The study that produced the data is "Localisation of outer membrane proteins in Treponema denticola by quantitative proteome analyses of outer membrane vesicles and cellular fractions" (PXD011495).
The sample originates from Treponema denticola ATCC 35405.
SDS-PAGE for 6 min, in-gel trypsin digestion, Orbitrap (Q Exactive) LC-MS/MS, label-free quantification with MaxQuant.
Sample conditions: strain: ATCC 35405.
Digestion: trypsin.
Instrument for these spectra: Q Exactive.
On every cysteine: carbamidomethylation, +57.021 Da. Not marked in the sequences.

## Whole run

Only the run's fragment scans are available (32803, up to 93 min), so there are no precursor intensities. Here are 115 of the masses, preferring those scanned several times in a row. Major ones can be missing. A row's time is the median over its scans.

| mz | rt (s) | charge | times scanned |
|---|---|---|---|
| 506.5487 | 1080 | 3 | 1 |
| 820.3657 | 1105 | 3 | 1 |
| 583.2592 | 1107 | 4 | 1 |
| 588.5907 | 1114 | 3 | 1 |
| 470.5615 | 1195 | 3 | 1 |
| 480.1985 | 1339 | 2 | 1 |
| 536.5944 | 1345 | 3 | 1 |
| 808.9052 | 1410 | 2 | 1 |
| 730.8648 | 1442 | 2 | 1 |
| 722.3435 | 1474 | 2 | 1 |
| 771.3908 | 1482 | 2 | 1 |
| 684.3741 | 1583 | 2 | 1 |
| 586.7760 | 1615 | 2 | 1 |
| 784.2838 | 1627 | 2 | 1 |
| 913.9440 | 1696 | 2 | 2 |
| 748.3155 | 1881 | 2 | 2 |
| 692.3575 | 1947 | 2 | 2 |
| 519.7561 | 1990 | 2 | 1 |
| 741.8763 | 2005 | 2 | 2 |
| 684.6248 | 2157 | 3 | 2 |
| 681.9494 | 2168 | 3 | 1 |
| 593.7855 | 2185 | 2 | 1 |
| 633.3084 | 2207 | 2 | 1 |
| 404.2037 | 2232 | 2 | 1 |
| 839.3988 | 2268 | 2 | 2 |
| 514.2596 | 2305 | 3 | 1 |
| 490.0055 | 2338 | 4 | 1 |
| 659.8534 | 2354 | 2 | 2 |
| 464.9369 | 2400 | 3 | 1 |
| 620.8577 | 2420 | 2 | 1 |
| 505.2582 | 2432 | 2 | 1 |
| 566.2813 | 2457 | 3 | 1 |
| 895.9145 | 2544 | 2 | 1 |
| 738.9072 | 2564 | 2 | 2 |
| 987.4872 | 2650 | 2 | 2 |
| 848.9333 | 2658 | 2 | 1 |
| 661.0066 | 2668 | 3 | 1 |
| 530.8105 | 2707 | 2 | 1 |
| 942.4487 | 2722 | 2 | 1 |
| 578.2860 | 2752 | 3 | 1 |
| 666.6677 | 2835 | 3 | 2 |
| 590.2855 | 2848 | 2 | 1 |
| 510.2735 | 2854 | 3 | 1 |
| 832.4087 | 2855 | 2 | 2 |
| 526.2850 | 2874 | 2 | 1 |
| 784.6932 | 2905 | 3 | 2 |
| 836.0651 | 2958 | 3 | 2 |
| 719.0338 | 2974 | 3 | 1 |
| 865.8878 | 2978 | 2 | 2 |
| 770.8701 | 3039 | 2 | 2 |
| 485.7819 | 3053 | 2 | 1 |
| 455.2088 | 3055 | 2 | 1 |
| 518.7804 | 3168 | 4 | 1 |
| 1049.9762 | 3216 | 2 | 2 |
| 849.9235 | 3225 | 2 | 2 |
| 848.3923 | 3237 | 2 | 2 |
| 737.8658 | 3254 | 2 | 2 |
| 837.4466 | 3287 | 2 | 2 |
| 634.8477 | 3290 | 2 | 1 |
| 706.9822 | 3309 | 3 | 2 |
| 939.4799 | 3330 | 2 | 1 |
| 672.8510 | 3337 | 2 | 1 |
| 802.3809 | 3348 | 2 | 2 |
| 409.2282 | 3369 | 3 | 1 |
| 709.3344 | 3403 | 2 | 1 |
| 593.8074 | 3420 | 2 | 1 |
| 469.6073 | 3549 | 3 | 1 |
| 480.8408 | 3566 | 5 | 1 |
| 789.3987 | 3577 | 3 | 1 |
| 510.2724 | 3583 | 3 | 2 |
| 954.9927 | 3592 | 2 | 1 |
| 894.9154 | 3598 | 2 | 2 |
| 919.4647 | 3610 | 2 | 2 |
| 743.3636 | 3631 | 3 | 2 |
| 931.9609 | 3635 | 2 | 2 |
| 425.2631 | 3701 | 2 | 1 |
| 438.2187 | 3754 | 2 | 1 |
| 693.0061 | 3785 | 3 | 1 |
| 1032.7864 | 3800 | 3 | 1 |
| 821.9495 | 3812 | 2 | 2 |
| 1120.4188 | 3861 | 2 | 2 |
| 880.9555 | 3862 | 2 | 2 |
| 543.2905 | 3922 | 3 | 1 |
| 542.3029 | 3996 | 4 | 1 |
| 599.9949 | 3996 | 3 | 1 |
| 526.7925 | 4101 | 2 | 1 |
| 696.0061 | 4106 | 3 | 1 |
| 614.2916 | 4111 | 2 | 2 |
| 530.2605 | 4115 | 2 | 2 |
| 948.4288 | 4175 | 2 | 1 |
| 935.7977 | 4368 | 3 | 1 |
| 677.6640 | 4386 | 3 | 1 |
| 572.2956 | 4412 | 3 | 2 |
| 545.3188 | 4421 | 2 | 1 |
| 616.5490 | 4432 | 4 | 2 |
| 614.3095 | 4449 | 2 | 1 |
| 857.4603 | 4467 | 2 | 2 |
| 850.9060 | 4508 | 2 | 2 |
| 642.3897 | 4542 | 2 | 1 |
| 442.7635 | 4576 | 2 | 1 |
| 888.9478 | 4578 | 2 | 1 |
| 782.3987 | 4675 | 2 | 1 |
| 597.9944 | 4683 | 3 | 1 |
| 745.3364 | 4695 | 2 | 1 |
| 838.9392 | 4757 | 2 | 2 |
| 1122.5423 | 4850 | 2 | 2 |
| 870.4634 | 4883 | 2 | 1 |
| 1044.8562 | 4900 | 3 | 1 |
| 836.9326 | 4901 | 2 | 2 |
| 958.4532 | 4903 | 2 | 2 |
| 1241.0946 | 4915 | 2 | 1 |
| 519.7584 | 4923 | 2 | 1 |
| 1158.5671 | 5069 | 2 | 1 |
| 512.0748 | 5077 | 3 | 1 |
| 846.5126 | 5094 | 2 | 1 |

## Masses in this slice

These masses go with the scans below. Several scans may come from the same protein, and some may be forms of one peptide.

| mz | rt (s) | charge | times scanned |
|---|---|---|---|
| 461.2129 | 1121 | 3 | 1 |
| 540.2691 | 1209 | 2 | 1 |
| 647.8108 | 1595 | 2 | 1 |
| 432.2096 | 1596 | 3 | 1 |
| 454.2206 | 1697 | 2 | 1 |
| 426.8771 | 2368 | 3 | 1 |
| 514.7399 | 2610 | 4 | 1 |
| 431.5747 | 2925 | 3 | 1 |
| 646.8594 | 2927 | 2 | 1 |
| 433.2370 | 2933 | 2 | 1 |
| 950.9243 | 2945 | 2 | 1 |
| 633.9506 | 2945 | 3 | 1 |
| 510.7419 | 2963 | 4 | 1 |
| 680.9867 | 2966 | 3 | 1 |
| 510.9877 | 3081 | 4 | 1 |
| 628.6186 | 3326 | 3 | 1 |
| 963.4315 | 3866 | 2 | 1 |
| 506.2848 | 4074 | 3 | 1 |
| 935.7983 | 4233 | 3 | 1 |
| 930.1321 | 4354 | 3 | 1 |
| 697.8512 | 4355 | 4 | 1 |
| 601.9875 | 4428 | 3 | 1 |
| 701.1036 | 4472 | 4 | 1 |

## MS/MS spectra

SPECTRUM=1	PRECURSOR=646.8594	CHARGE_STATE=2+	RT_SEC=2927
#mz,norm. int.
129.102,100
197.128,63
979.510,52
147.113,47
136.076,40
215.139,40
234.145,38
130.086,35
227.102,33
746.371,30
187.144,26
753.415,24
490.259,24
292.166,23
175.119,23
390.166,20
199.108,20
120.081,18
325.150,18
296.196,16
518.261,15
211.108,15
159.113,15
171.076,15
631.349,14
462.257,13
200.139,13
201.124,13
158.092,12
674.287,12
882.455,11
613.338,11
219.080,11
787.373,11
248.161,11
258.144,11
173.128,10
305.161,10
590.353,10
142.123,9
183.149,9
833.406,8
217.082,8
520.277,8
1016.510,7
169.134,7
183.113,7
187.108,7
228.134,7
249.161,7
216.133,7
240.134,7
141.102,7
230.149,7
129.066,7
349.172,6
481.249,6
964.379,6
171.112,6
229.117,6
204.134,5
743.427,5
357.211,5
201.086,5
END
Fragment assignments:
| m/z | ion |
|---|---|
| 147.113 | y1 +K |
| 234.145 | y2 +S |
| 349.172 | y3 +D |
| 462.257 | y4 +L |
| 590.353 | y5 +K |
| 753.415 | y6 +Y |
| 882.455 | y7 +E |
| 979.510 | y8 +P |
| 490.259 | y8^2 |
| 215.139 | b2 +LT |
| 129.102 | y1-H2O |
| 130.086 | y1-NH3 |
| 216.133 | y2-H2O |
| 481.249 | y8-H2O^2 |
| 197.128 | b2-H2O |
| 296.196 | b3-H2O |
| 187.144 | a2 |
| 173.128 | int. TV-CO |
| 183.113 | int. TV-H2O |
| 199.108 | int. PE-CO |
| 201.124 | int. TV |
| 227.102 | int. PE |
| 229.117 | int. LD |
| 292.166 | int. YK |
| 357.211 | int. KLD |
| 390.166 | int. PEY |
| 518.261 | int. PEYK |
| 520.277 | int. YKLD |
| 631.349 | int. PEYKL |
| 746.371 | int. PEYKLD |
| 136.076 | imm(Y) |
Call: LTVPEYKLDSK
Est. probability: 0.99
From: Probable glycine dehydrogenase (decarboxylating) subunit 2 (gcvPB, P62031)

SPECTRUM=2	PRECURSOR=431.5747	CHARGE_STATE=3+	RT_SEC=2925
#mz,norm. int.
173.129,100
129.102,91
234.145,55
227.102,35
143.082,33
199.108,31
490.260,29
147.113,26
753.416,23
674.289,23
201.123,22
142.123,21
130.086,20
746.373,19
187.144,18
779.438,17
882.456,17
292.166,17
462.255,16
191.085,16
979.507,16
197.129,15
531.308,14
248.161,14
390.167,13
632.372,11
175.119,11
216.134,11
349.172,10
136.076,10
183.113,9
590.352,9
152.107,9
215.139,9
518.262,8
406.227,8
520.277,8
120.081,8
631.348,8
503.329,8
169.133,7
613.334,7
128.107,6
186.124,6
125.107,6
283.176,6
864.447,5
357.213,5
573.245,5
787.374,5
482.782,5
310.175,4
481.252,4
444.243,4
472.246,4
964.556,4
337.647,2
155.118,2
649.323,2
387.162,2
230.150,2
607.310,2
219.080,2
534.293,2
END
Same neutral mass as scan 1, at another charge and at about the same time. Recurring here: that scan's y2, y3, y4, y5, y6, y7, y8 and y8^2.
Fragment assignments:
| m/z | ion |
|---|---|
| 147.113 | y1 +K |
| 234.145 | y2 +S |
| 349.172 | y3 +D |
| 462.255 | y4 +L |
| 590.352 | y5 +K |
| 753.416 | y6 +Y |
| 882.456 | y7 +E |
| 979.507 | y8 +P |
| 490.260 | y8^2 |
| 215.139 | b2 +LT |
| 129.102 | y1-H2O |
| 130.086 | y1-NH3 |
| 216.134 | y2-H2O |
| 444.243 | y4-H2O |
| 864.447 | y7-H2O |
| 481.252 | y8-H2O^2 |
| 197.129 | b2-H2O |
| 187.144 | a2 |
| 357.213 | int. KLD |
| 390.167 | int. PEY |
| 518.262 | int. PEYK |
| 520.277 | int. YKLD |
| 534.293 | int. EYKL |
| 631.348 | int. PEYKL |
| 746.373 | int. PEYKLD |
| 136.076 | imm(Y) |
Call: LTVPEYKLDSK
Est. probability: 0.99
From: Probable glycine dehydrogenase (decarboxylating) subunit 2 (gcvPB, P62031)

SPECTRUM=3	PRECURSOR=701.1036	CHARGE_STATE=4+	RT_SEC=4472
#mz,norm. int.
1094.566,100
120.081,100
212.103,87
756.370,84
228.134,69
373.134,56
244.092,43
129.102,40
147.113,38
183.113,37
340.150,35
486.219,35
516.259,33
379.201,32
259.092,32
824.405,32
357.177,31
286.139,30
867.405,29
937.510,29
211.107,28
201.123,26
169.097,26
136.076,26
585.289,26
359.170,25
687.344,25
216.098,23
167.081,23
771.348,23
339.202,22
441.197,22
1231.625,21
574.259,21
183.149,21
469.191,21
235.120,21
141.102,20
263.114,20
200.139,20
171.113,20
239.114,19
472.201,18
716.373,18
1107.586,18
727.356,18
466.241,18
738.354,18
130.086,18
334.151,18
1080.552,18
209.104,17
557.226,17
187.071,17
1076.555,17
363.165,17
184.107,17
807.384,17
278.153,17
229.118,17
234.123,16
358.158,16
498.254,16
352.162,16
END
Fragment assignments:
| m/z | ion |
|---|---|
| 147.113 | y1 +K |
| 278.153 | y2 +M |
| 379.201 | y3 +T |
| 516.259 | y4 +H |
| 756.370 | y6 +PE[Methyl] |
| 1094.566 | y9 +PLQ |
| 1231.625 | y10 +H |
| 228.134 | b2 +LN |
| 357.177 | b3 +E |
| 486.219 | b4 +E |
| 585.289 | b5 +V |
| 771.348 | b7 +AD |
| 129.102 | y1-H2O |
| 130.086 | y1-NH3 |
| 498.254 | y4-H2O |
| 738.354 | y6-H2O |
| 1076.555 | y9-H2O |
| 211.107 | b2-NH3 |
| 340.150 | b3-NH3 |
| 469.191 | b4-NH3 |
| 867.405 | b8-NH3 |
| 200.139 | a2 |
| 171.113 | int. VA |
| 184.107 | int. PN-CO |
| 187.071 | int. AD |
| 201.123 | int. EV-CO |
| 212.103 | int. PN |
| 216.098 | int. TN |
| 229.118 | int. EV |
| 235.120 | int. HP |
| 239.114 | int. HT |
| 244.092 | int. NE |
| 259.092 | int. EE |
| 286.139 | int. VAD |
| 339.202 | int. PLQ |
| 358.158 | int. EEV |
| 359.170 | int. PNF |
| 363.165 | int. NFT |
| 373.134 | int. NEE |
| 466.241 | int. TNIH |
| 472.201 | int. NEEV |
| 574.259 | int. PNFTN |
| 687.344 | int. PNFTNI |
| 716.373 | int. PLQPE[Methyl]H |
| 120.081 | imm(F) |
Call: LNEEVADLPNFTNIHPLQPE[Methyl]HTMK
Est. probability: 0.90
From: Probable glycine dehydrogenase (decarboxylating) subunit 2 (gcvPB, P62031)

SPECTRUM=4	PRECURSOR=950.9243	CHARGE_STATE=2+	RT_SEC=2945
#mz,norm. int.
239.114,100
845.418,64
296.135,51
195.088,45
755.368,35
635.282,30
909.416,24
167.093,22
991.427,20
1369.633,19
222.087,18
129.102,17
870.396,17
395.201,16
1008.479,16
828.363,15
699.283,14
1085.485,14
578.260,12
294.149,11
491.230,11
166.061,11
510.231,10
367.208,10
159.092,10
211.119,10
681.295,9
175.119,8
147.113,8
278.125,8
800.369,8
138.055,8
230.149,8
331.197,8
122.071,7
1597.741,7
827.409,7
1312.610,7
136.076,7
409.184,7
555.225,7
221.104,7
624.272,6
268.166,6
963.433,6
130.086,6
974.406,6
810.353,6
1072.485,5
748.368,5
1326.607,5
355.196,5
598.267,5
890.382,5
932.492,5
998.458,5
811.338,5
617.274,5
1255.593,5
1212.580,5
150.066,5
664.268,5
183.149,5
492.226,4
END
Fragment assignments:
| m/z | ion |
|---|---|
| 147.113 | y1 +K |
| 294.149 | y2 +M[Oxidation] |
| 555.225 | y4 +CT |
| 699.283 | y6 +GS |
| 909.416 | y8 +PL |
| 1072.485 | y9 +Y |
| 239.114 | b2 +TH |
| 296.135 | b3 +G |
| 395.201 | b4 +V |
| 510.231 | b5 +D |
| 624.272 | b6 +N |
| 681.295 | b7 +G |
| 828.363 | b8 +F |
| 991.427 | b9 +Y |
| 129.102 | y1-H2O |
| 130.086 | y1-NH3 |
| 230.149 | y2-CH4SO |
| 331.197 | y3-CH4SO |
| 491.230 | y4-CH4SO |
| 578.260 | y5-CH4SO |
| 635.282 | y6-CH4SO |
| 748.368 | y7-CH4SO |
| 845.418 | y8-CH4SO |
| 1008.479 | y9-CH4SO |
| 1326.607 | y12-CH4SO |
| 221.104 | b2-H2O |
| 278.125 | b3-H2O |
| 664.268 | b7-NH3 |
| 810.353 | b8-H2O |
| 811.338 | b8-NH3 |
| 974.406 | b9-NH3 |
| 211.119 | a2 |
| 367.208 | a4 |
| 800.369 | a8 |
| 963.433 | a9 |
| 167.093 | int. HG-CO |
| 195.088 | int. HG |
| 268.166 | int. PLG |
| 355.196 | int. PLGS |
| 409.184 | int. HGVD |
| 136.076 | imm(Y) |
Call: THGVDNGFYPLGSCTM[Oxidation]K selected as M+1
Est. probability: 0.99
From: Probable glycine dehydrogenase (decarboxylating) subunit 2 (gcvPB, P62031)

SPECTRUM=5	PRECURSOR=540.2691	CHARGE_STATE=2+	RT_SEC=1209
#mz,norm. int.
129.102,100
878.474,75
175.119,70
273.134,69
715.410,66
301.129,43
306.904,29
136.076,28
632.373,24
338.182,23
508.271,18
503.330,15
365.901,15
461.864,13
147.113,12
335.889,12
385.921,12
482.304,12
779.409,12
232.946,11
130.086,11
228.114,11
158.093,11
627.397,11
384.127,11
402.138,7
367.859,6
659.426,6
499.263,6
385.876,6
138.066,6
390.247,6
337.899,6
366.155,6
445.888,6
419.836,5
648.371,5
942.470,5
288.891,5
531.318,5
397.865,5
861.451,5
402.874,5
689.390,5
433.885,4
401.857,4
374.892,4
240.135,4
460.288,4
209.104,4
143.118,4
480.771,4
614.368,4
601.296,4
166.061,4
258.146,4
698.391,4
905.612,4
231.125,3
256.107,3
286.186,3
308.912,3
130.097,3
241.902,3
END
Fragment assignments:
| m/z | ion |
|---|---|
| 175.119 | y1 +R |
| 390.247 | y3 +SK |
| 503.330 | y4 +L |
| 632.373 | y5 +E |
| 779.409 | y6 +M[Oxidation] |
| 942.470 | y7 +Y |
| 301.129 | b2 +HY |
| 158.093 | y1-NH3 |
| 286.186 | y2-NH3 |
| 614.368 | y5-H2O |
| 715.410 | y6-CH4SO |
| 878.474 | y7-CH4SO |
| 273.134 | a2 |
| 508.271 | p-CH4SO^2 |
| 136.076 | imm(Y) |
Call: HYM[Oxidation]ELSKR
Est. probability: 0.99
From: Probable glycine dehydrogenase (decarboxylating) subunit 2 (gcvPB, P62031)

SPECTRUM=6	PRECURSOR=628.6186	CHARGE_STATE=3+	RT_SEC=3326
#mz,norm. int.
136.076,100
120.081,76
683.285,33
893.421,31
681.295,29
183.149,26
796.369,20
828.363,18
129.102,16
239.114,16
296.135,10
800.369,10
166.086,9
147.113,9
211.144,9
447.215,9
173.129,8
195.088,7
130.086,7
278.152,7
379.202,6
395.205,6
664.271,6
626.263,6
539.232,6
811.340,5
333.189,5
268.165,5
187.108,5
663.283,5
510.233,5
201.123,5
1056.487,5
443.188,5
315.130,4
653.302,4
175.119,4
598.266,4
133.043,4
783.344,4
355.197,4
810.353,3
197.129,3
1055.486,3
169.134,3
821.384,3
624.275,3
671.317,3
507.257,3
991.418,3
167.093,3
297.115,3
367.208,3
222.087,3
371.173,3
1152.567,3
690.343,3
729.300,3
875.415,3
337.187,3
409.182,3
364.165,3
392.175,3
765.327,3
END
Fragment assignments:
| m/z | ion |
|---|---|
| 147.113 | y1 +K |
| 278.152 | y2 +M |
| 379.202 | y3 +T |
| 539.232 | y4 +C |
| 626.263 | y5 +S |
| 683.285 | y6 +G |
| 796.369 | y7 +L |
| 893.421 | y8 +P |
| 447.215 | y8^2 |
| 1056.487 | y9 +Y |
| 239.114 | b2 +TH |
| 296.135 | b3 +G |
| 395.205 | b4 +V |
| 510.233 | b5 +D |
| 624.275 | b6 +N |
| 681.295 | b7 +G |
| 828.363 | b8 +F |
| 991.418 | b9 +Y |
| 129.102 | y1-H2O |
| 130.086 | y1-NH3 |
| 875.415 | y8-H2O |
| 663.283 | b7-H2O |
| 664.271 | b7-NH3 |
| 810.353 | b8-H2O |
| 811.340 | b8-NH3 |
| 367.208 | a4 |
| 653.302 | a7 |
| 800.369 | a8 |
| 167.093 | int. HG-CO |
| 183.149 | int. PL-CO |
| 195.088 | int. HG |
| 211.144 | int. PL |
| 268.165 | int. PLG |
| 355.197 | int. PLGS |
| 409.182 | int. HGVD |
| 120.081 | imm(F) |
| 133.043 | imm(C(cam)) |
| 136.076 | imm(Y) |
Call: THGVDNGFYPLGSCTMK
Est. probability: 0.99
From: Probable glycine dehydrogenase (decarboxylating) subunit 2 (gcvPB, P62031)

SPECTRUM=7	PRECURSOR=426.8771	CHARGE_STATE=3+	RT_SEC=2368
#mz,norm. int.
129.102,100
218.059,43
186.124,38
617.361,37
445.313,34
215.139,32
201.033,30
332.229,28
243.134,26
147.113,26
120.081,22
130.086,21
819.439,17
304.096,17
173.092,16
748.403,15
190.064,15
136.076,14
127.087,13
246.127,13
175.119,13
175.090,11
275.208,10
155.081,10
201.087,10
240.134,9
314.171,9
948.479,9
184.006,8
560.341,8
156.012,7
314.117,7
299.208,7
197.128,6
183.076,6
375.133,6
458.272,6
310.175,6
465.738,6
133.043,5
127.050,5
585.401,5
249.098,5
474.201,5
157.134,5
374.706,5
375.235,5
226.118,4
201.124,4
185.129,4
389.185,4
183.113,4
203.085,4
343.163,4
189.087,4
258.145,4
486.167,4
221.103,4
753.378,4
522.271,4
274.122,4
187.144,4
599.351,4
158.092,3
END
Fragment assignments:
| m/z | ion |
|---|---|
| 147.113 | y1 +K |
| 275.208 | y2 +K |
| 332.229 | y3 +G |
| 445.313 | y4 +L |
| 560.341 | y5 +D |
| 617.361 | y6 +G |
| 748.403 | y7 +M |
| 374.706 | y7^2 |
| 819.439 | y8 +A |
| 948.479 | y9 +E |
| 218.059 | b2 +GC |
| 129.102 | y1-H2O |
| 130.086 | y1-NH3 |
| 599.351 | y6-H2O |
| 465.738 | y9-H2O^2 |
| 190.064 | a2 |
| 299.208 | int. LGK |
| 304.096 | int. MGD |
| 314.171 | int. IEA |
| 343.163 | int. GDLG |
| 375.133 | int. AMGD |
| 474.201 | int. CIEA |
| 133.043 | imm(C(cam)) |
Call: GCIEAMGDLGKK
Est. probability: 0.99
From: Probable glycine dehydrogenase (decarboxylating) subunit 2 (gcvPB, P62031)

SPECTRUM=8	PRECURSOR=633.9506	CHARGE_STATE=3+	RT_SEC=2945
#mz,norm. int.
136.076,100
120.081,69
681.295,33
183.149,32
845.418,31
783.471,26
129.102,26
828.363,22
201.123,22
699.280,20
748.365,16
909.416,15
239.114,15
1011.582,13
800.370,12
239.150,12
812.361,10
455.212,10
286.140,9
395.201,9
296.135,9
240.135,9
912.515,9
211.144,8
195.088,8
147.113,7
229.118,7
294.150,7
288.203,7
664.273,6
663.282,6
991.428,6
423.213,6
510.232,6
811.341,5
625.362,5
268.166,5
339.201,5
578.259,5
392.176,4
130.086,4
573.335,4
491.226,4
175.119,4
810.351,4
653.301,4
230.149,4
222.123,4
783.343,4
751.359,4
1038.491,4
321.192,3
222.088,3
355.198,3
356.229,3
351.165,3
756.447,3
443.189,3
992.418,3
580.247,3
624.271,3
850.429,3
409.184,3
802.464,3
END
Relative to scan 6, the neutral mass is about 16.00 Da heavier. The peaks in common include scan 6's b3, b4, b5, b6, b7, b8, b9 and y1. Moved by the same mass, divided by the ion's charge: scan 6's y2 to 294.150, y6 to 699.280, y7 to 812.361, y8 to 909.416, y8^2 to 455.212.
Fragment assignments:
| m/z | ion |
|---|---|
| 147.113 | y1 +K |
| 294.150 | y2 +M[Oxidation] |
| 699.280 | y6 |
| 812.361 | y7 +L |
| 909.416 | y8 +P |
| 455.212 | y8^2 |
| 239.114 | b2 +TH |
| 296.135 | b3 +G |
| 395.201 | b4 +V |
| 510.232 | b5 +D |
| 624.271 | b6 +N |
| 681.295 | b7 +G |
| 828.363 | b8 +F |
| 991.428 | b9 +Y |
| 129.102 | y1-H2O |
| 130.086 | y1-NH3 |
| 230.149 | y2-CH4SO |
| 491.226 | y4-CH4SO |
| 578.259 | y5-CH4SO |
| 748.365 | y7-CH4SO |
| 845.418 | y8-CH4SO |
| 423.213 | y8-CH4SO^2 |
| 663.282 | b7-H2O |
| 664.273 | b7-NH3 |
| 810.351 | b8-H2O |
| 811.341 | b8-NH3 |
| 653.301 | a7 |
| 800.370 | a8 |
| 183.149 | int. PL-CO |
| 195.088 | int. HG |
| 211.144 | int. PL |
| 268.166 | int. PLG |
| 355.198 | int. PLGS |
| 409.184 | int. HGVD |
| 120.081 | imm(F) |
| 136.076 | imm(Y) |
Call: THGVDNGFYPLGSCTM[Oxidation]K
Est. probability: 0.99
From: Probable glycine dehydrogenase (decarboxylating) subunit 2 (gcvPB, P62031)
Looks chimeric with: QKVEPLGVELR/2 at m/z 634.37, with y1 175.119, y2 288.203, b3 356.229, y5 573.335, y7 783.471, y8 912.515, y9 1011.582

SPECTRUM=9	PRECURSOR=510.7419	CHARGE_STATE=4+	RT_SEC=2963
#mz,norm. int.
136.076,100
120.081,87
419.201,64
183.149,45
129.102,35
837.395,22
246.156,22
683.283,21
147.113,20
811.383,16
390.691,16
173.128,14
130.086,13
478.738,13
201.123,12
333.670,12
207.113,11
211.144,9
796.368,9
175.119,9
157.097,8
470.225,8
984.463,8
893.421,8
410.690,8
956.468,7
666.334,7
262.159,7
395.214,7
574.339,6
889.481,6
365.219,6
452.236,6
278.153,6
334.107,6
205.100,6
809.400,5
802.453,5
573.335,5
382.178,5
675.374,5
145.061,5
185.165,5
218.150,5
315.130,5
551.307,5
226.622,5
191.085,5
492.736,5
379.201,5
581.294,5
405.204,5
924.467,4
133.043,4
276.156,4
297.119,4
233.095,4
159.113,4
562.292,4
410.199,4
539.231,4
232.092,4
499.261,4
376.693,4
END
Relative to scan 6, the neutral mass is about 156.10 Da heavier. The peaks in common include scan 6's y1, y2, y3, y4, y6, y7 and y8. Shifted by that mass: scan 6's b2 to 395.214 (b3 here), b3 to 452.236 (b4 here), b4 to 551.307 (b5 here), b5 to 666.334 (b6 here), b7 to 837.395 (b8 here).
Fragment assignments:
| m/z | ion |
|---|---|
| 147.113 | y1 +K |
| 278.153 | y2 +M |
| 379.201 | y3 +T |
| 539.231 | y4 +C |
| 683.283 | y6 +GS |
| 796.368 | y7 +L |
| 893.421 | y8 +P |
| 395.214 | b3 +RTH |
| 452.236 | b4 +G |
| 226.622 | b4^2 |
| 551.307 | b5 +V |
| 276.156 | b5^2 |
| 666.334 | b6 +D |
| 333.670 | b6^2 |
| 390.691 | b7^2 +N |
| 837.395 | b8 +G |
| 419.201 | b8^2 |
| 984.463 | b9 +F |
| 492.736 | b9^2 |
| 129.102 | y1-H2O |
| 130.086 | y1-NH3 |
| 382.178 | b7-NH3^2 |
| 410.199 | b8-H2O^2 |
| 410.690 | b8-NH3^2 |
| 809.400 | a8 |
| 956.468 | a9 |
| 145.061 | int. GS |
| 157.097 | int. GV |
| 183.149 | int. PL-CO |
| 205.100 | int. TM-CO |
| 211.144 | int. PL |
| 233.095 | int. TM |
| 120.081 | imm(F) |
| 133.043 | imm(C(cam)) |
| 136.076 | imm(Y) |
Call: RTHGVDNGFYPLGSCTMK
Est. probability: 0.99
From: Probable glycine dehydrogenase (decarboxylating) subunit 2 (gcvPB, P62031)

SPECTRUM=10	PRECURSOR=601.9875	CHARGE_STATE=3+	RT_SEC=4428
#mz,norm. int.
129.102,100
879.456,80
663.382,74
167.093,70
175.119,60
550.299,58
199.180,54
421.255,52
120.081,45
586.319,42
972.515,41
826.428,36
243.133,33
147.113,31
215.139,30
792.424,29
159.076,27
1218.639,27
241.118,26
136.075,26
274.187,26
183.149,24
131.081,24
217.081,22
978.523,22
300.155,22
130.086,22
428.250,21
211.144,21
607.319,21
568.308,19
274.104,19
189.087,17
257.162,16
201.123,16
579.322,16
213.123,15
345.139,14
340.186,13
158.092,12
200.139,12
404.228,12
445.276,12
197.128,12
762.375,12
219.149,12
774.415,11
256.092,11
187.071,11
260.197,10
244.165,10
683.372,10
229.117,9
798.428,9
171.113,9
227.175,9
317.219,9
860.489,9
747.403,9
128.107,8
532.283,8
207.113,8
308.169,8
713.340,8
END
Fragment assignments:
| m/z | ion |
|---|---|
| 175.119 | y1 +R |
| 274.187 | y2 +V |
| 421.255 | y3 +F |
| 550.299 | y4 +E |
| 663.382 | y5 +L |
| 792.424 | y6 +E |
| 879.456 | y7 +S |
| 978.523 | y8 +V |
| 1218.639 | y10 +PE[Methyl] |
| 159.076 | b2 +AS |
| 274.104 | b3 +D |
| 345.139 | b4 +A |
| 586.319 | b6 +KL |
| 683.372 | b7 +P |
| 826.428 | b8 +E[Methyl] |
| 158.092 | y1-NH3 |
| 257.162 | y2-NH3 |
| 404.228 | y3-NH3 |
| 532.283 | y4-H2O |
| 774.415 | y6-H2O |
| 256.092 | b3-H2O |
| 568.308 | b6-H2O |
| 131.081 | a2 |
| 183.149 | int. LP-CO |
| 187.071 | int. DA |
| 189.087 | int. SE-CO |
| 200.139 | int. AK |
| 211.144 | int. LP |
| 213.123 | int. PE[Methyl]-CO |
| 215.139 | int. E[Methyl]V-CO |
| 217.081 | int. SE |
| 241.118 | int. PE[Methyl] |
| 243.133 | int. E[Methyl]V |
| 340.186 | int. PE[Methyl]V |
| 428.250 | int. DAKL |
| 120.081 | imm(F) |
Call: ASDAKLPE[Methyl]VSELEFVR
Est. probability: 0.90
From: Probable glycine dehydrogenase (decarboxylating) subunit 2 (gcvPB, P62031)

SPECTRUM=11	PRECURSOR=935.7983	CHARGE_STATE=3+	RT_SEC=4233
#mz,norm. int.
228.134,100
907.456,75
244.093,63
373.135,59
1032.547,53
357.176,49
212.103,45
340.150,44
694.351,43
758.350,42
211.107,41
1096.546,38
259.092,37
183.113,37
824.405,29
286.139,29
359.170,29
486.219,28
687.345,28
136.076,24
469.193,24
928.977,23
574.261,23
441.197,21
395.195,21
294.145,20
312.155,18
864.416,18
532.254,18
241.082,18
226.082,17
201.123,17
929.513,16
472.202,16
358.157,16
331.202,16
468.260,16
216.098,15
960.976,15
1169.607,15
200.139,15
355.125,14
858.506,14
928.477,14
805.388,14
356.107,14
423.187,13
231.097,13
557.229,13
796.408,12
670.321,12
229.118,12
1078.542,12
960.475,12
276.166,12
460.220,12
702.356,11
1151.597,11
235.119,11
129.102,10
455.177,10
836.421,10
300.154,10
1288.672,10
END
Fragment assignments:
| m/z | ion |
|---|---|
| 294.145 | y2 +M[Oxidation]K |
| 395.195 | y3 +T |
| 532.254 | y4 +H |
| 758.350 | y6 +PE |
| 1096.546 | y9 +PLQ |
| 960.475 | y16^2 |
| 228.134 | b2 +LN |
| 357.176 | b3 +E |
| 486.219 | b4 +E |
| 129.102 | y1-H2O |
| 694.351 | y6-CH4SO |
| 1032.547 | y9-CH4SO |
| 1078.542 | y9-H2O |
| 1169.607 | y10-CH4SO |
| 928.477 | y16-CH4SO^2 |
| 211.107 | b2-NH3 |
| 340.150 | b3-NH3 |
| 469.193 | b4-NH3 |
| 200.139 | a2 |
| 286.139 | int. VAD |
| 300.154 | int. EVA |
| 355.125 | int. NEE-H2O |
| 358.157 | int. EEV |
| 359.170 | int. PNF |
| 373.135 | int. NEE |
| 460.220 | int. PNFT |
| 472.202 | int. NEEV |
| 574.261 | int. PNFTN |
| 687.345 | int. PNFTNI |
| 702.356 | int. PLQPEH |
| 928.977 | y16-CH4SO^2 iso1 |
| 960.976 | y16^2 iso1 |
Call: LNEEVADLPNFTNIHPLQPEHTM[Oxidation]K selected as M+2
Est. probability: 0.90
From: Probable glycine dehydrogenase (decarboxylating) subunit 2 (gcvPB, P62031)

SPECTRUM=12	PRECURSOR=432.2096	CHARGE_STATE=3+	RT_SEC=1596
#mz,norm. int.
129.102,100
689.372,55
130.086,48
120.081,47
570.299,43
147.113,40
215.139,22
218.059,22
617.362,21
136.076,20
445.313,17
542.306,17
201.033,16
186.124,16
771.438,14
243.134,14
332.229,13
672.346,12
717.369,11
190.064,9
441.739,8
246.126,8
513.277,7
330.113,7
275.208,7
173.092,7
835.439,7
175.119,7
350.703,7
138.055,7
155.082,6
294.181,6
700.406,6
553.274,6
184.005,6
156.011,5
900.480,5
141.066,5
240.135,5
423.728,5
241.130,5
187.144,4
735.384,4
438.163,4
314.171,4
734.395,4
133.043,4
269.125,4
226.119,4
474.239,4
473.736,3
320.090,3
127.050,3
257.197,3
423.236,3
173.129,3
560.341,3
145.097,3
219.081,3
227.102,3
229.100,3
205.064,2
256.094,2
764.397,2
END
Compared with scan 7, this peptide measures about 16.00 Da heavier. The peaks in common include scan 7's b2, y1, y2, y3, y4, y5 and y6. Moved by the same mass: scan 7's y7 to 764.397, y8 to 835.439.
Fragment assignments:
| m/z | ion |
|---|---|
| 147.113 | y1 +K |
| 275.208 | y2 +K |
| 332.229 | y3 +G |
| 445.313 | y4 +L |
| 560.341 | y5 +D |
| 617.362 | y6 +G |
| 764.397 | y7 +M[Oxidation] |
| 835.439 | y8 +A |
| 218.059 | b2 +GC |
| 129.102 | y1-H2O |
| 130.086 | y1-NH3 |
| 257.197 | y2-H2O |
| 771.438 | y8-CH4SO |
| 900.480 | y9-CH4SO |
| 473.736 | y9-H2O^2 |
| 190.064 | a2 |
| 314.171 | int. IEA |
| 320.090 | int. M[Oxidation]GD |
| 133.043 | imm(C(cam)) |
| 474.239 | y9-H2O^2 iso1 |
Call: GCIEAM[Oxidation]GDLGKK
Est. probability: 0.99
From: Probable glycine dehydrogenase (decarboxylating) subunit 2 (gcvPB, P62031)

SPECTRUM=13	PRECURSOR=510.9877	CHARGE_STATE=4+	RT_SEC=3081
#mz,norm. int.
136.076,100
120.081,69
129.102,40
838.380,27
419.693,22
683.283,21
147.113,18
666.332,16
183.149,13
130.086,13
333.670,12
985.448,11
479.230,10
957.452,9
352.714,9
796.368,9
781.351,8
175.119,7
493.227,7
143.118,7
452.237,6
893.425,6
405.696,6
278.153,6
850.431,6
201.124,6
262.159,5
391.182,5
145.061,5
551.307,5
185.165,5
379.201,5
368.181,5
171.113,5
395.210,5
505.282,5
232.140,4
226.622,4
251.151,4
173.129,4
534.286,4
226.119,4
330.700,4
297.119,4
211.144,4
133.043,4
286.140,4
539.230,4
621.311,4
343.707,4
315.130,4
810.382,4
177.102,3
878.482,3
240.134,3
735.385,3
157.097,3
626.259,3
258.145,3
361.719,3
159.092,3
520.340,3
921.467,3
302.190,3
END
Relative to scan 9, this peptide measures about 0.98 Da heavier. Shared peaks include that scan's b6^2, y1, y2, y3, y4, y6, y7 and y8. Moved by the same mass, divided by the ion's charge: that scan's b7^2 to 391.182, b8 to 838.380, b8^2 to 419.693, b9 to 985.448, b9^2 to 493.227.
Fragment assignments:
| m/z | ion |
|---|---|
| 147.113 | y1 +K |
| 278.153 | y2 +M |
| 379.201 | y3 +T |
| 539.230 | y4 +C |
| 626.259 | y5 +S |
| 683.283 | y6 +G |
| 796.368 | y7 +L |
| 893.425 | y8 +P |
| 452.237 | b4 |
| 226.622 | b4^2 |
| 551.307 | b5 +V |
| 666.332 | b6 +D |
| 333.670 | b6^2 |
| 781.351 | b7 +N[Deamidated] |
| 391.182 | b7^2 |
| 838.380 | b8 +G |
| 419.693 | b8^2 |
| 985.448 | b9 +F |
| 493.227 | b9^2 |
| 129.102 | y1-H2O |
| 130.086 | y1-NH3 |
| 810.382 | a8 |
| 957.452 | a9 |
| 143.118 | int. LG-CO |
| 145.061 | int. GS |
| 157.097 | int. GV |
| 171.113 | int. LG |
| 183.149 | int. PL-CO |
| 211.144 | int. PL |
| 240.134 | int. LGS-H2O |
| 258.145 | int. LGS |
| 120.081 | imm(F) |
| 133.043 | imm(C(cam)) |
| 136.076 | imm(Y) |
Call: RTHGVDN[Deamidated]GFYPLGSCTMK
Est. probability: 0.99
From: Probable glycine dehydrogenase (decarboxylating) subunit 2 (gcvPB, P62031)

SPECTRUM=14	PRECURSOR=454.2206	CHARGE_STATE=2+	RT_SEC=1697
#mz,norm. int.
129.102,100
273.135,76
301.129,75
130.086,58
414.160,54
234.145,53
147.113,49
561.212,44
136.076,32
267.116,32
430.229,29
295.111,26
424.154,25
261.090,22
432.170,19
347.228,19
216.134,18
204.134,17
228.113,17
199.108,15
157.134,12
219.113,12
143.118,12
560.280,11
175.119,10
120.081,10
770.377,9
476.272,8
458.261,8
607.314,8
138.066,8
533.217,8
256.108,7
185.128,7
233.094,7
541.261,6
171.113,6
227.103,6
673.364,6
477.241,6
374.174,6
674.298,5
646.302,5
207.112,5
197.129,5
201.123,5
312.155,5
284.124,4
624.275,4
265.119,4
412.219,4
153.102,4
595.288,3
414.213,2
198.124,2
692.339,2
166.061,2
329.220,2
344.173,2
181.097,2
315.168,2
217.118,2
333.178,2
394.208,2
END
Against scan 5, this peptide measures about 172.10 Da lighter. Recurring here: scan 5's b2. Shifted by that mass: that scan's y6 to 607.314 (y5 here), y7 to 770.377 (y6 here).
Fragment assignments:
| m/z | ion |
|---|---|
| 147.113 | y1 +K |
| 234.145 | y2 +S |
| 347.228 | y3 +L |
| 476.272 | y4 +E |
| 607.314 | y5 +M |
| 770.377 | y6 +Y |
| 301.129 | b2 +HY |
| 432.170 | b3 +M |
| 561.212 | b4 +E |
| 674.298 | b5 +L |
| 129.102 | y1-H2O |
| 130.086 | y1-NH3 |
| 216.134 | y2-H2O |
| 217.118 | y2-NH3 |
| 329.220 | y3-H2O |
| 458.261 | y4-H2O |
| 414.160 | b3-H2O |
| 273.135 | a2 |
| 533.217 | a4 |
| 646.302 | a5 |
| 201.123 | int. LS |
| 233.094 | int. ME-CO |
| 261.090 | int. ME |
| 267.116 | int. YM-CO |
| 295.111 | int. YM |
| 374.174 | int. MEL |
| 424.154 | int. YME |
| 136.076 | imm(Y) |
Call: HYMELSK
Est. probability: 0.99
From: Probable glycine dehydrogenase (decarboxylating) subunit 2 (gcvPB, P62031)

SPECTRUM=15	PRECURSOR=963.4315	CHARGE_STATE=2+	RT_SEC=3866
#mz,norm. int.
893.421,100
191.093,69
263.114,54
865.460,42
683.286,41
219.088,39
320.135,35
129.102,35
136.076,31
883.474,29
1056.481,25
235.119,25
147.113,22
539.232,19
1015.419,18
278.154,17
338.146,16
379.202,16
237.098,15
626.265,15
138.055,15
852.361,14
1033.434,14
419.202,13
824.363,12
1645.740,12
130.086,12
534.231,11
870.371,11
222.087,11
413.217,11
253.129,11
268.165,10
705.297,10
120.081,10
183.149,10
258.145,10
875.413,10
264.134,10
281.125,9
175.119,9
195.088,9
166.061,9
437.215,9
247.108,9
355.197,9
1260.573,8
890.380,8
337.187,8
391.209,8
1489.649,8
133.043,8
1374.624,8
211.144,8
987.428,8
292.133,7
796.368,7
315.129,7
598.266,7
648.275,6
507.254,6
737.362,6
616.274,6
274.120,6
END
Compared with scan 6, the neutral mass is about 42.01 Da heavier. The peaks in common include scan 6's y2, y3, y4, y5, y6, y7, y8 and y9. Shifted by that mass: scan 6's b2 to 281.125, b3 to 338.146, b4 to 437.215, b8 to 870.371, b9 to 1033.434.
Fragment assignments:
| m/z | ion |
|---|---|
| 147.113 | y1 +K |
| 278.154 | y2 +M |
| 379.202 | y3 +T |
| 539.232 | y4 +C |
| 626.265 | y5 +S |
| 683.286 | y6 +G |
| 796.368 | y7 +L |
| 893.421 | y8 +P |
| 1056.481 | y9 +Y |
| 1260.573 | y11 +GF |
| 1374.624 | y12 +N |
| 1489.649 | y13 +D |
| 1645.740 | y15 +GV |
| 281.125 | b2 +[Acetyl]-TH |
| 338.146 | b3 +G |
| 437.215 | b4 +V |
| 870.371 | b8 |
| 1033.434 | b9 +Y |
| 890.380 | b16^2 |
| 129.102 | y1-H2O |
| 130.086 | y1-NH3 |
| 875.413 | y8-H2O |
| 263.114 | b2-H2O |
| 320.135 | b3-H2O |
| 419.202 | b4-H2O |
| 534.231 | b5-H2O |
| 648.275 | b6-H2O |
| 705.297 | b7-H2O |
| 852.361 | b8-H2O |
| 1015.419 | b9-H2O |
| 253.129 | a2 |
| 183.149 | int. PL-CO |
| 195.088 | int. HG |
| 211.144 | int. PL |
| 258.145 | int. LGS |
| 268.165 | int. PLG |
| 355.197 | int. PLGS |
| 616.274 | int. PLGSCT |
| 120.081 | imm(F) |
| 133.043 | imm(C(cam)) |
| 136.076 | imm(Y) |
Call: [Acetyl]-THGVDNGFYPLGSCTMK
Est. probability: 0.90
From: Probable glycine dehydrogenase (decarboxylating) subunit 2 (gcvPB, P62031)

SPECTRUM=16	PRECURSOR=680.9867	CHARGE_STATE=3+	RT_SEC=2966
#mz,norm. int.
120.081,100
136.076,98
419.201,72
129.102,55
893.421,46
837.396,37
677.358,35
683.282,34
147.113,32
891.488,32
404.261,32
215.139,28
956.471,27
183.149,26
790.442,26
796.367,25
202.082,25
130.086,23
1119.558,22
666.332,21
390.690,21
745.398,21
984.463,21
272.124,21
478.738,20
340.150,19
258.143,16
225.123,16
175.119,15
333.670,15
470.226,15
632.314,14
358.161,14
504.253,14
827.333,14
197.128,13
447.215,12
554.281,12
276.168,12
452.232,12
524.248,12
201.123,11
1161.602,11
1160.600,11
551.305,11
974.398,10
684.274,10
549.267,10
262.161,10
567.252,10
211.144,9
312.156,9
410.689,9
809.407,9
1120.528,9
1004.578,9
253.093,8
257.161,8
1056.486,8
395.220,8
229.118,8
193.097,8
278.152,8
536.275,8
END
Fragment assignments:
| m/z | ion |
|---|---|
| 147.113 | y1 +K |
| 278.152 | y2 +M |
| 683.282 | y6 |
| 796.367 | y7 +L |
| 893.421 | y8 +P |
| 447.215 | y8^2 |
| 1056.486 | y9 +Y |
| 452.232 | b4 |
| 551.305 | b5 +V |
| 666.332 | b6 +D |
| 333.670 | b6^2 |
| 390.690 | b7^2 +N |
| 837.396 | b8 +G |
| 419.201 | b8^2 |
| 984.463 | b9 +F |
| 129.102 | y1-H2O |
| 130.086 | y1-NH3 |
| 410.689 | b8-NH3^2 |
| 956.471 | a9 |
| 183.149 | int. PL-CO |
| 211.144 | int. PL |
| 258.143 | int. LGS |
| 272.124 | int. GVD |
| 120.081 | imm(F) |
| 136.076 | imm(Y) |
Call: RTHGVDNGFYPLGSCTMK selected as M+1
Est. probability: 0.99
From: Probable glycine dehydrogenase (decarboxylating) subunit 2 (gcvPB, P62031)

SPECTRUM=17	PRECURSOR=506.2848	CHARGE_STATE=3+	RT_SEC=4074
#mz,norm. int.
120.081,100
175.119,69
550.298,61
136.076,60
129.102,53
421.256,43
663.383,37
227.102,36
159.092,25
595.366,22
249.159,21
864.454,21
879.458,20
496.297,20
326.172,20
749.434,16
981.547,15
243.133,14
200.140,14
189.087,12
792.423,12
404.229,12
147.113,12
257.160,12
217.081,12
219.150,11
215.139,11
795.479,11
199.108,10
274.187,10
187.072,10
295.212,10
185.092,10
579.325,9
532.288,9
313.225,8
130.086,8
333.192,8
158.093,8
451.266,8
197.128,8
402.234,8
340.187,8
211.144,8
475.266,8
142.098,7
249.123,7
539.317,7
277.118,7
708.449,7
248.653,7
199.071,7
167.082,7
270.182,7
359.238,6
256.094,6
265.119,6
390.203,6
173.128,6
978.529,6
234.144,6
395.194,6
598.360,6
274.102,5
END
Relative to scan 10, this peptide measures about 287.11 Da lighter. Recurring here: that scan's y1, y2, y3, y4, y5, y6, y7 and y8. Shifted by that mass: that scan's b8 to 539.317 (b5 here).
Fragment assignments:
| m/z | ion |
|---|---|
| 175.119 | y1 +R |
| 274.187 | y2 +V |
| 421.256 | y3 +F |
| 550.298 | y4 +E |
| 663.383 | y5 +L |
| 792.423 | y6 +E |
| 879.458 | y7 +S |
| 978.529 | y8 +V |
| 200.140 | b2 +AK |
| 313.225 | b3 +L |
| 539.317 | b5 +PE |
| 158.093 | y1-NH3 |
| 257.160 | y2-NH3 |
| 404.229 | y3-NH3 |
| 532.288 | y4-H2O |
| 295.212 | b3-H2O |
| 197.128 | b4-NH3^2 |
| 189.087 | int. SE-CO |
| 199.071 | int. SE-H2O |
| 199.108 | int. PE-CO |
| 211.144 | int. LP |
| 215.139 | int. EL-CO |
| 217.081 | int. SE |
| 227.102 | int. PE |
| 243.133 | int. EL |
| 249.123 | int. EF-CO |
| 277.118 | int. EF |
| 326.172 | int. PEV |
| 340.187 | int. LPE |
| 390.203 | int. LEF |
| 120.081 | imm(F) |
Call: AKLPEVSELEFVR
Est. probability: 0.99
From: Probable glycine dehydrogenase (decarboxylating) subunit 2 (gcvPB, P62031)

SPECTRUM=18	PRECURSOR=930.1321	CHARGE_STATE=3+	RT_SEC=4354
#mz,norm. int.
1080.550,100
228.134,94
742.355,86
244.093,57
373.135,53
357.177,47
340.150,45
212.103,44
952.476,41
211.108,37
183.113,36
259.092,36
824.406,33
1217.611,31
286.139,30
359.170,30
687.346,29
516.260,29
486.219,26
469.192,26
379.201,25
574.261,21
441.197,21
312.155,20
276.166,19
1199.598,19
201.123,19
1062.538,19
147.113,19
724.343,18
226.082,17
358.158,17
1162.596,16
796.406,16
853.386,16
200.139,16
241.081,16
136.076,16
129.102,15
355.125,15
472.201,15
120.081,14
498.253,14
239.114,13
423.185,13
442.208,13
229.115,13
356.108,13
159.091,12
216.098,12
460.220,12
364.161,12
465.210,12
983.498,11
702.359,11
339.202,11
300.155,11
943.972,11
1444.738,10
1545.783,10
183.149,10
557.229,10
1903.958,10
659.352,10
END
Fragment assignments:
| m/z | ion |
|---|---|
| 147.113 | y1 +K |
| 379.201 | y3 +TM |
| 516.260 | y4 +H |
| 742.355 | y6 +PE |
| 983.498 | y8 +LQ |
| 1080.550 | y9 +P |
| 1217.611 | y10 +H |
| 1444.738 | y12 +NI |
| 1545.783 | y13 +T |
| 1903.958 | y16 +PNF |
| 952.476 | y16^2 |
| 228.134 | b2 +LN |
| 357.177 | b3 +E |
| 486.219 | b4 +E |
| 129.102 | y1-H2O |
| 498.253 | y4-H2O |
| 724.343 | y6-H2O |
| 853.386 | y7-NH3 |
| 1062.538 | y9-H2O |
| 1199.598 | y10-H2O |
| 943.972 | y16-NH3^2 |
| 211.108 | b2-NH3 |
| 340.150 | b3-NH3 |
| 469.192 | b4-NH3 |
| 200.139 | a2 |
| 212.103 | int. PN |
| 216.098 | int. TN |
| 226.082 | int. NE-H2O |
| 239.114 | int. HT |
| 241.081 | int. EE-H2O |
| 244.093 | int. NE |
| 259.092 | int. EE |
| 286.139 | int. VAD |
| 300.155 | int. EVA |
| 339.202 | int. PLQ |
| 355.125 | int. NEE-H2O |
| 359.170 | int. PNF |
| 364.161 | int. PEH |
| 373.135 | int. NEE |
| 460.220 | int. PNFT |
| 465.210 | int. PEHT |
| 472.201 | int. NEEV |
| 574.261 | int. PNFTN |
| 687.346 | int. PNFTNI |
| 702.359 | int. PLQPEH |
| 120.081 | imm(F) |
Call: LNEEVADLPNFTNIHPLQPEHTMK selected as M+1
Est. probability: 0.99
From: Probable glycine dehydrogenase (decarboxylating) subunit 2 (gcvPB, P62031)

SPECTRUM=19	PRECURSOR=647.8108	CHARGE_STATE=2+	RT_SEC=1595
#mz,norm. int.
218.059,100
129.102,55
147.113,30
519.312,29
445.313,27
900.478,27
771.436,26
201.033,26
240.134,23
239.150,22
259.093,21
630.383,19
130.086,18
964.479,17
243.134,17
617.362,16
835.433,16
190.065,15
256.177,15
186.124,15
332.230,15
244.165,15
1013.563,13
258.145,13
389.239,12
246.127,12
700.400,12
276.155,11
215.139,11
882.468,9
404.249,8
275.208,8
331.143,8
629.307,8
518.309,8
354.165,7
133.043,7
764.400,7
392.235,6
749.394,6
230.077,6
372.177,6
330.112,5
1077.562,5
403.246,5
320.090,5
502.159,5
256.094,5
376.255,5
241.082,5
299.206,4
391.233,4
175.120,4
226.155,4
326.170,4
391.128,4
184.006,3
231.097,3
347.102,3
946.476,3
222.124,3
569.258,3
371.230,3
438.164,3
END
The same neutral mass as scan 12, in a different charge state and at about the same time. The peaks in common include scan 12's b2, y1, y2, y3, y4, y6, y7 and y8.
Fragment assignments:
| m/z | ion |
|---|---|
| 147.113 | y1 +K |
| 275.208 | y2 +K |
| 332.230 | y3 +G |
| 445.313 | y4 +L |
| 617.362 | y6 +GD |
| 764.400 | y7 +M[Oxidation] |
| 835.433 | y8 +A |
| 964.479 | y9 +E |
| 1077.562 | y10 +I |
| 218.059 | b2 +GC |
| 331.143 | b3 +I |
| 129.102 | y1-H2O |
| 130.086 | y1-NH3 |
| 700.400 | y7-CH4SO |
| 771.436 | y8-CH4SO |
| 900.478 | y9-CH4SO |
| 1013.563 | y10-CH4SO |
| 190.065 | a2 |
| 299.206 | int. LGK |
| 320.090 | int. M[Oxidation]GD |
| 391.128 | int. AM[Oxidation]GD |
| 133.043 | imm(C(cam)) |
Call: GCIEAM[Oxidation]GDLGKK
Est. probability: 0.99
From: Probable glycine dehydrogenase (decarboxylating) subunit 2 (gcvPB, P62031)

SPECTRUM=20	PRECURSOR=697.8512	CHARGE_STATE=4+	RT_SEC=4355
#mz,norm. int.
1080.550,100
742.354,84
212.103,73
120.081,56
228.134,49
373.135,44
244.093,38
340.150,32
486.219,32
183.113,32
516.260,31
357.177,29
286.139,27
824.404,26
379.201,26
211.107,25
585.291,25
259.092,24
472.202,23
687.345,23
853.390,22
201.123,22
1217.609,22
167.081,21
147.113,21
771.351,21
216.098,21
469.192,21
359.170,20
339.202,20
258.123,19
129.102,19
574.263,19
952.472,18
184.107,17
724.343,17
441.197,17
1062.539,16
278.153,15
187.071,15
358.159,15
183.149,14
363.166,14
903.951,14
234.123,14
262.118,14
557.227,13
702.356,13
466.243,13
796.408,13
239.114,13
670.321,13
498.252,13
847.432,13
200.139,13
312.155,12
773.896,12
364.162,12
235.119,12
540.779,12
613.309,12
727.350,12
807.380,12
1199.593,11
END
Fragment assignments:
| m/z | ion |
|---|---|
| 147.113 | y1 +K |
| 278.153 | y2 +M |
| 379.201 | y3 +T |
| 516.260 | y4 +H |
| 742.354 | y6 +PE |
| 1080.550 | y9 +PLQ |
| 540.779 | y9^2 |
| 1217.609 | y10 +H |
| 903.951 | y15^2 |
| 952.472 | y16^2 +P |
| 228.134 | b2 +LN |
| 357.177 | b3 +E |
| 486.219 | b4 +E |
| 585.291 | b5 +V |
| 771.351 | b7 +AD |
| 129.102 | y1-H2O |
| 498.252 | y4-H2O |
| 724.343 | y6-H2O |
| 363.166 | y6-NH3^2 |
| 853.390 | y7-NH3 |
| 1062.539 | y9-H2O |
| 1199.593 | y10-H2O |
| 211.107 | b2-NH3 |
| 340.150 | b3-NH3 |
| 469.192 | b4-NH3 |
| 200.139 | a2 |
| 184.107 | int. PN-CO |
| 187.071 | int. AD |
| 212.103 | int. PN |
| 216.098 | int. TN |
| 234.123 | int. NF-CO |
| 235.119 | int. HP |
| 239.114 | int. HT |
| 244.093 | int. NE |
| 259.092 | int. EE |
| 262.118 | int. NF |
| 286.139 | int. VAD |
| 339.202 | int. PLQ |
| 358.159 | int. EEV |
| 359.170 | int. PNF |
| 364.162 | int. PEH |
| 373.135 | int. NEE |
| 466.243 | int. TNIH |
| 472.202 | int. NEEV |
| 574.263 | int. PNFTN |
| 687.345 | int. PNFTNI |
| 702.356 | int. PLQPEH |
| 120.081 | imm(F) |
Call: LNEEVADLPNFTNIHPLQPEHTMK selected as M+1
Est. probability: 0.99
From: Probable glycine dehydrogenase (decarboxylating) subunit 2 (gcvPB, P62031)

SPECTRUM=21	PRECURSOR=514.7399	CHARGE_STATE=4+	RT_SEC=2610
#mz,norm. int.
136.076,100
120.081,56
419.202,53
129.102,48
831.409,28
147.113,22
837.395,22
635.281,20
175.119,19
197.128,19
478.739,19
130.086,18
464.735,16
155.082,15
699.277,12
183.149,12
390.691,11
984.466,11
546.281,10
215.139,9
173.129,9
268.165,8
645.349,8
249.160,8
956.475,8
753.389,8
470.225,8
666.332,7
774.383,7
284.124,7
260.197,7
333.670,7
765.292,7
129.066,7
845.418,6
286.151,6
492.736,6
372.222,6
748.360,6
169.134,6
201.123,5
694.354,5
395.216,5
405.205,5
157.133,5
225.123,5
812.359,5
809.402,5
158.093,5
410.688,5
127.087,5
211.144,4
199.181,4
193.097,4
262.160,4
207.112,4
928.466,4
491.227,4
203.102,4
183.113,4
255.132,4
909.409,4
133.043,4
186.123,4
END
Relative to scan 9, this peptide measures about 15.99 Da heavier. Shared peaks include that scan's b6, b6^2, b7^2, b8, b8^2, b9, b9^2 and y1. Shifted by that mass: scan 9's y6 to 699.277, y7 to 812.359, y8 to 909.409.
Fragment assignments:
| m/z | ion |
|---|---|
| 147.113 | y1 +K |
| 699.277 | y6 |
| 812.359 | y7 +L |
| 909.409 | y8 +P |
| 395.216 | b3 +RTH |
| 666.332 | b6 +GVD |
| 333.670 | b6^2 |
| 390.691 | b7^2 +N |
| 837.395 | b8 +G |
| 419.202 | b8^2 |
| 984.466 | b9 +F |
| 492.736 | b9^2 |
| 129.102 | y1-H2O |
| 130.086 | y1-NH3 |
| 491.227 | y4-CH4SO |
| 635.281 | y6-CH4SO |
| 845.418 | y8-CH4SO |
| 410.688 | b8-NH3^2 |
| 809.402 | a8 |
| 956.475 | a9 |
| 183.149 | int. PL-CO |
| 211.144 | int. PL |
| 268.165 | int. PLG |
| 120.081 | imm(F) |
| 133.043 | imm(C(cam)) |
| 136.076 | imm(Y) |
Call: RTHGVDNGFYPLGSCTM[Oxidation]K
Est. probability: 0.99
From: Probable glycine dehydrogenase (decarboxylating) subunit 2 (gcvPB, P62031)

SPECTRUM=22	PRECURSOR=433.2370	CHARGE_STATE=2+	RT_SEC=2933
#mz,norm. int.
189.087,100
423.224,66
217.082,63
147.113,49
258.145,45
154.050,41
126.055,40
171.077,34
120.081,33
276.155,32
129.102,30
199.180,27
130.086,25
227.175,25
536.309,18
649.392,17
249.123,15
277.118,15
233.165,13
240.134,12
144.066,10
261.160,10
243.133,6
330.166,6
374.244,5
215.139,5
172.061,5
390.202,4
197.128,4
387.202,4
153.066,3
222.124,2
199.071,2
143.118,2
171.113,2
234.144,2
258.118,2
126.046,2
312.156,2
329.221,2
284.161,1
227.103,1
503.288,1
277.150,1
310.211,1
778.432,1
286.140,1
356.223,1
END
Fragment assignments:
| m/z | ion |
|---|---|
| 147.113 | y1 +K |
| 276.155 | y2 +E |
| 423.224 | y3 +F |
| 536.309 | y4 +I |
| 649.392 | y5 +L |
| 778.432 | y6 +E |
| 217.082 | b2 +SE |
| 330.166 | b3 +L |
| 129.102 | y1-H2O |
| 130.086 | y1-NH3 |
| 258.145 | y2-H2O |
| 199.071 | b2-H2O |
| 312.156 | b3-H2O |
| 189.087 | a2 |
| 199.180 | int. LI-CO |
| 215.139 | int. EL-CO |
| 227.175 | int. LI |
| 233.165 | int. IF-CO |
| 243.133 | int. EL |
| 249.123 | int. FE-CO |
| 261.160 | int. IF |
| 277.118 | int. FE |
| 374.244 | int. LIF |
| 390.202 | int. IFE |
| 503.288 | int. ELIF |
| 120.081 | imm(F) |
Call: SELIFEK
Est. probability: 0.95
From: Probable glycine dehydrogenase (decarboxylating) subunit 2 (gcvPB, P62031)

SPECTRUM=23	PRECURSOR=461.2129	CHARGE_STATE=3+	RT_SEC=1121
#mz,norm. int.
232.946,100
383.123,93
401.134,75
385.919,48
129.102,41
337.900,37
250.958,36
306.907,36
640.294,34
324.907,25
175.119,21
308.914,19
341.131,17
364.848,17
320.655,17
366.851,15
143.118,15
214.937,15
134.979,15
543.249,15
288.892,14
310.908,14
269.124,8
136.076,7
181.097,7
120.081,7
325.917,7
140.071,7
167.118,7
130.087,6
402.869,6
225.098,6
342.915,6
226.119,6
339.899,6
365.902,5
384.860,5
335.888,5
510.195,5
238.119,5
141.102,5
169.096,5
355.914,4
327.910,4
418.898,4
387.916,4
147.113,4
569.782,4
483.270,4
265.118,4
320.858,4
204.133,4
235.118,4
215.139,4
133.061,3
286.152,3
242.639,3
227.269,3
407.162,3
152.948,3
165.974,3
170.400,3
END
Fragment assignments: no ion series assigned
Call: unassigned

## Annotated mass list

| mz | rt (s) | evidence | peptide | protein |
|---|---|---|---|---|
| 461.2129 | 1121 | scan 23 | no label | - |
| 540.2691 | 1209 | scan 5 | HYM[Oxidation]ELSKR | gcvPB |
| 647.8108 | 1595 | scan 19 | GCIEAM[Oxidation]GDLGKK | gcvPB |
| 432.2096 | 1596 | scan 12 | GCIEAM[Oxidation]GDLGKK | gcvPB |
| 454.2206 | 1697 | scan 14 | HYMELSK | gcvPB |
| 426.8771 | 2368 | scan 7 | GCIEAMGDLGKK | gcvPB |
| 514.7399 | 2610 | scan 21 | RTHGVDNGFYPLGSCTM[Oxidation]K | gcvPB |
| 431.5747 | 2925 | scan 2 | LTVPEYKLDSK | gcvPB |
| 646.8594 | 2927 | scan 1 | LTVPEYKLDSK | gcvPB |
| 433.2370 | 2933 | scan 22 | SELIFEK | gcvPB |
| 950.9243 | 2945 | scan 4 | THGVDNGFYPLGSCTM[Oxidation]K selected as M+1 | gcvPB |
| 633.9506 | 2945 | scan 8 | THGVDNGFYPLGSCTM[Oxidation]K | gcvPB |
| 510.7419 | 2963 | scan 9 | RTHGVDNGFYPLGSCTMK | gcvPB |
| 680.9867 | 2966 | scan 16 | RTHGVDNGFYPLGSCTMK selected as M+1 | gcvPB |
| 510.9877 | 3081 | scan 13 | RTHGVDN[Deamidated]GFYPLGSCTMK | gcvPB |
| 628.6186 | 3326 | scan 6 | THGVDNGFYPLGSCTMK | gcvPB |
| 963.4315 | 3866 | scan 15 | [Acetyl]-THGVDNGFYPLGSCTMK | gcvPB |
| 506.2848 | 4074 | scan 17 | AKLPEVSELEFVR | gcvPB |
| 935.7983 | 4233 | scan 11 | LNEEVADLPNFTNIHPLQPEHTM[Oxidation]K selected as M+2 | gcvPB |
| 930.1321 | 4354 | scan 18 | LNEEVADLPNFTNIHPLQPEHTMK selected as M+1 | gcvPB |
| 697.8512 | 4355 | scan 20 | LNEEVADLPNFTNIHPLQPEHTMK selected as M+1 | gcvPB |
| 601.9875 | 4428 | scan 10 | ASDAKLPE[Methyl]VSELEFVR | gcvPB |
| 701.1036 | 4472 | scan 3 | LNEEVADLPNFTNIHPLQPE[Methyl]HTMK | gcvPB |

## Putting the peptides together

- Scans 1, 2, 3, 4, 5, 6, 7, 8, 9, 10, 11, 12, 13, 14, 15, 16, 17, 18, 19, 20, 21 and 22: 10 peptides of Probable glycine dehydrogenase (decarboxylating) subunit 2 (gcvPB, P62031). These scans cover residues 2-8, 20-30, 34-74 and 79-114 of its 482 residues.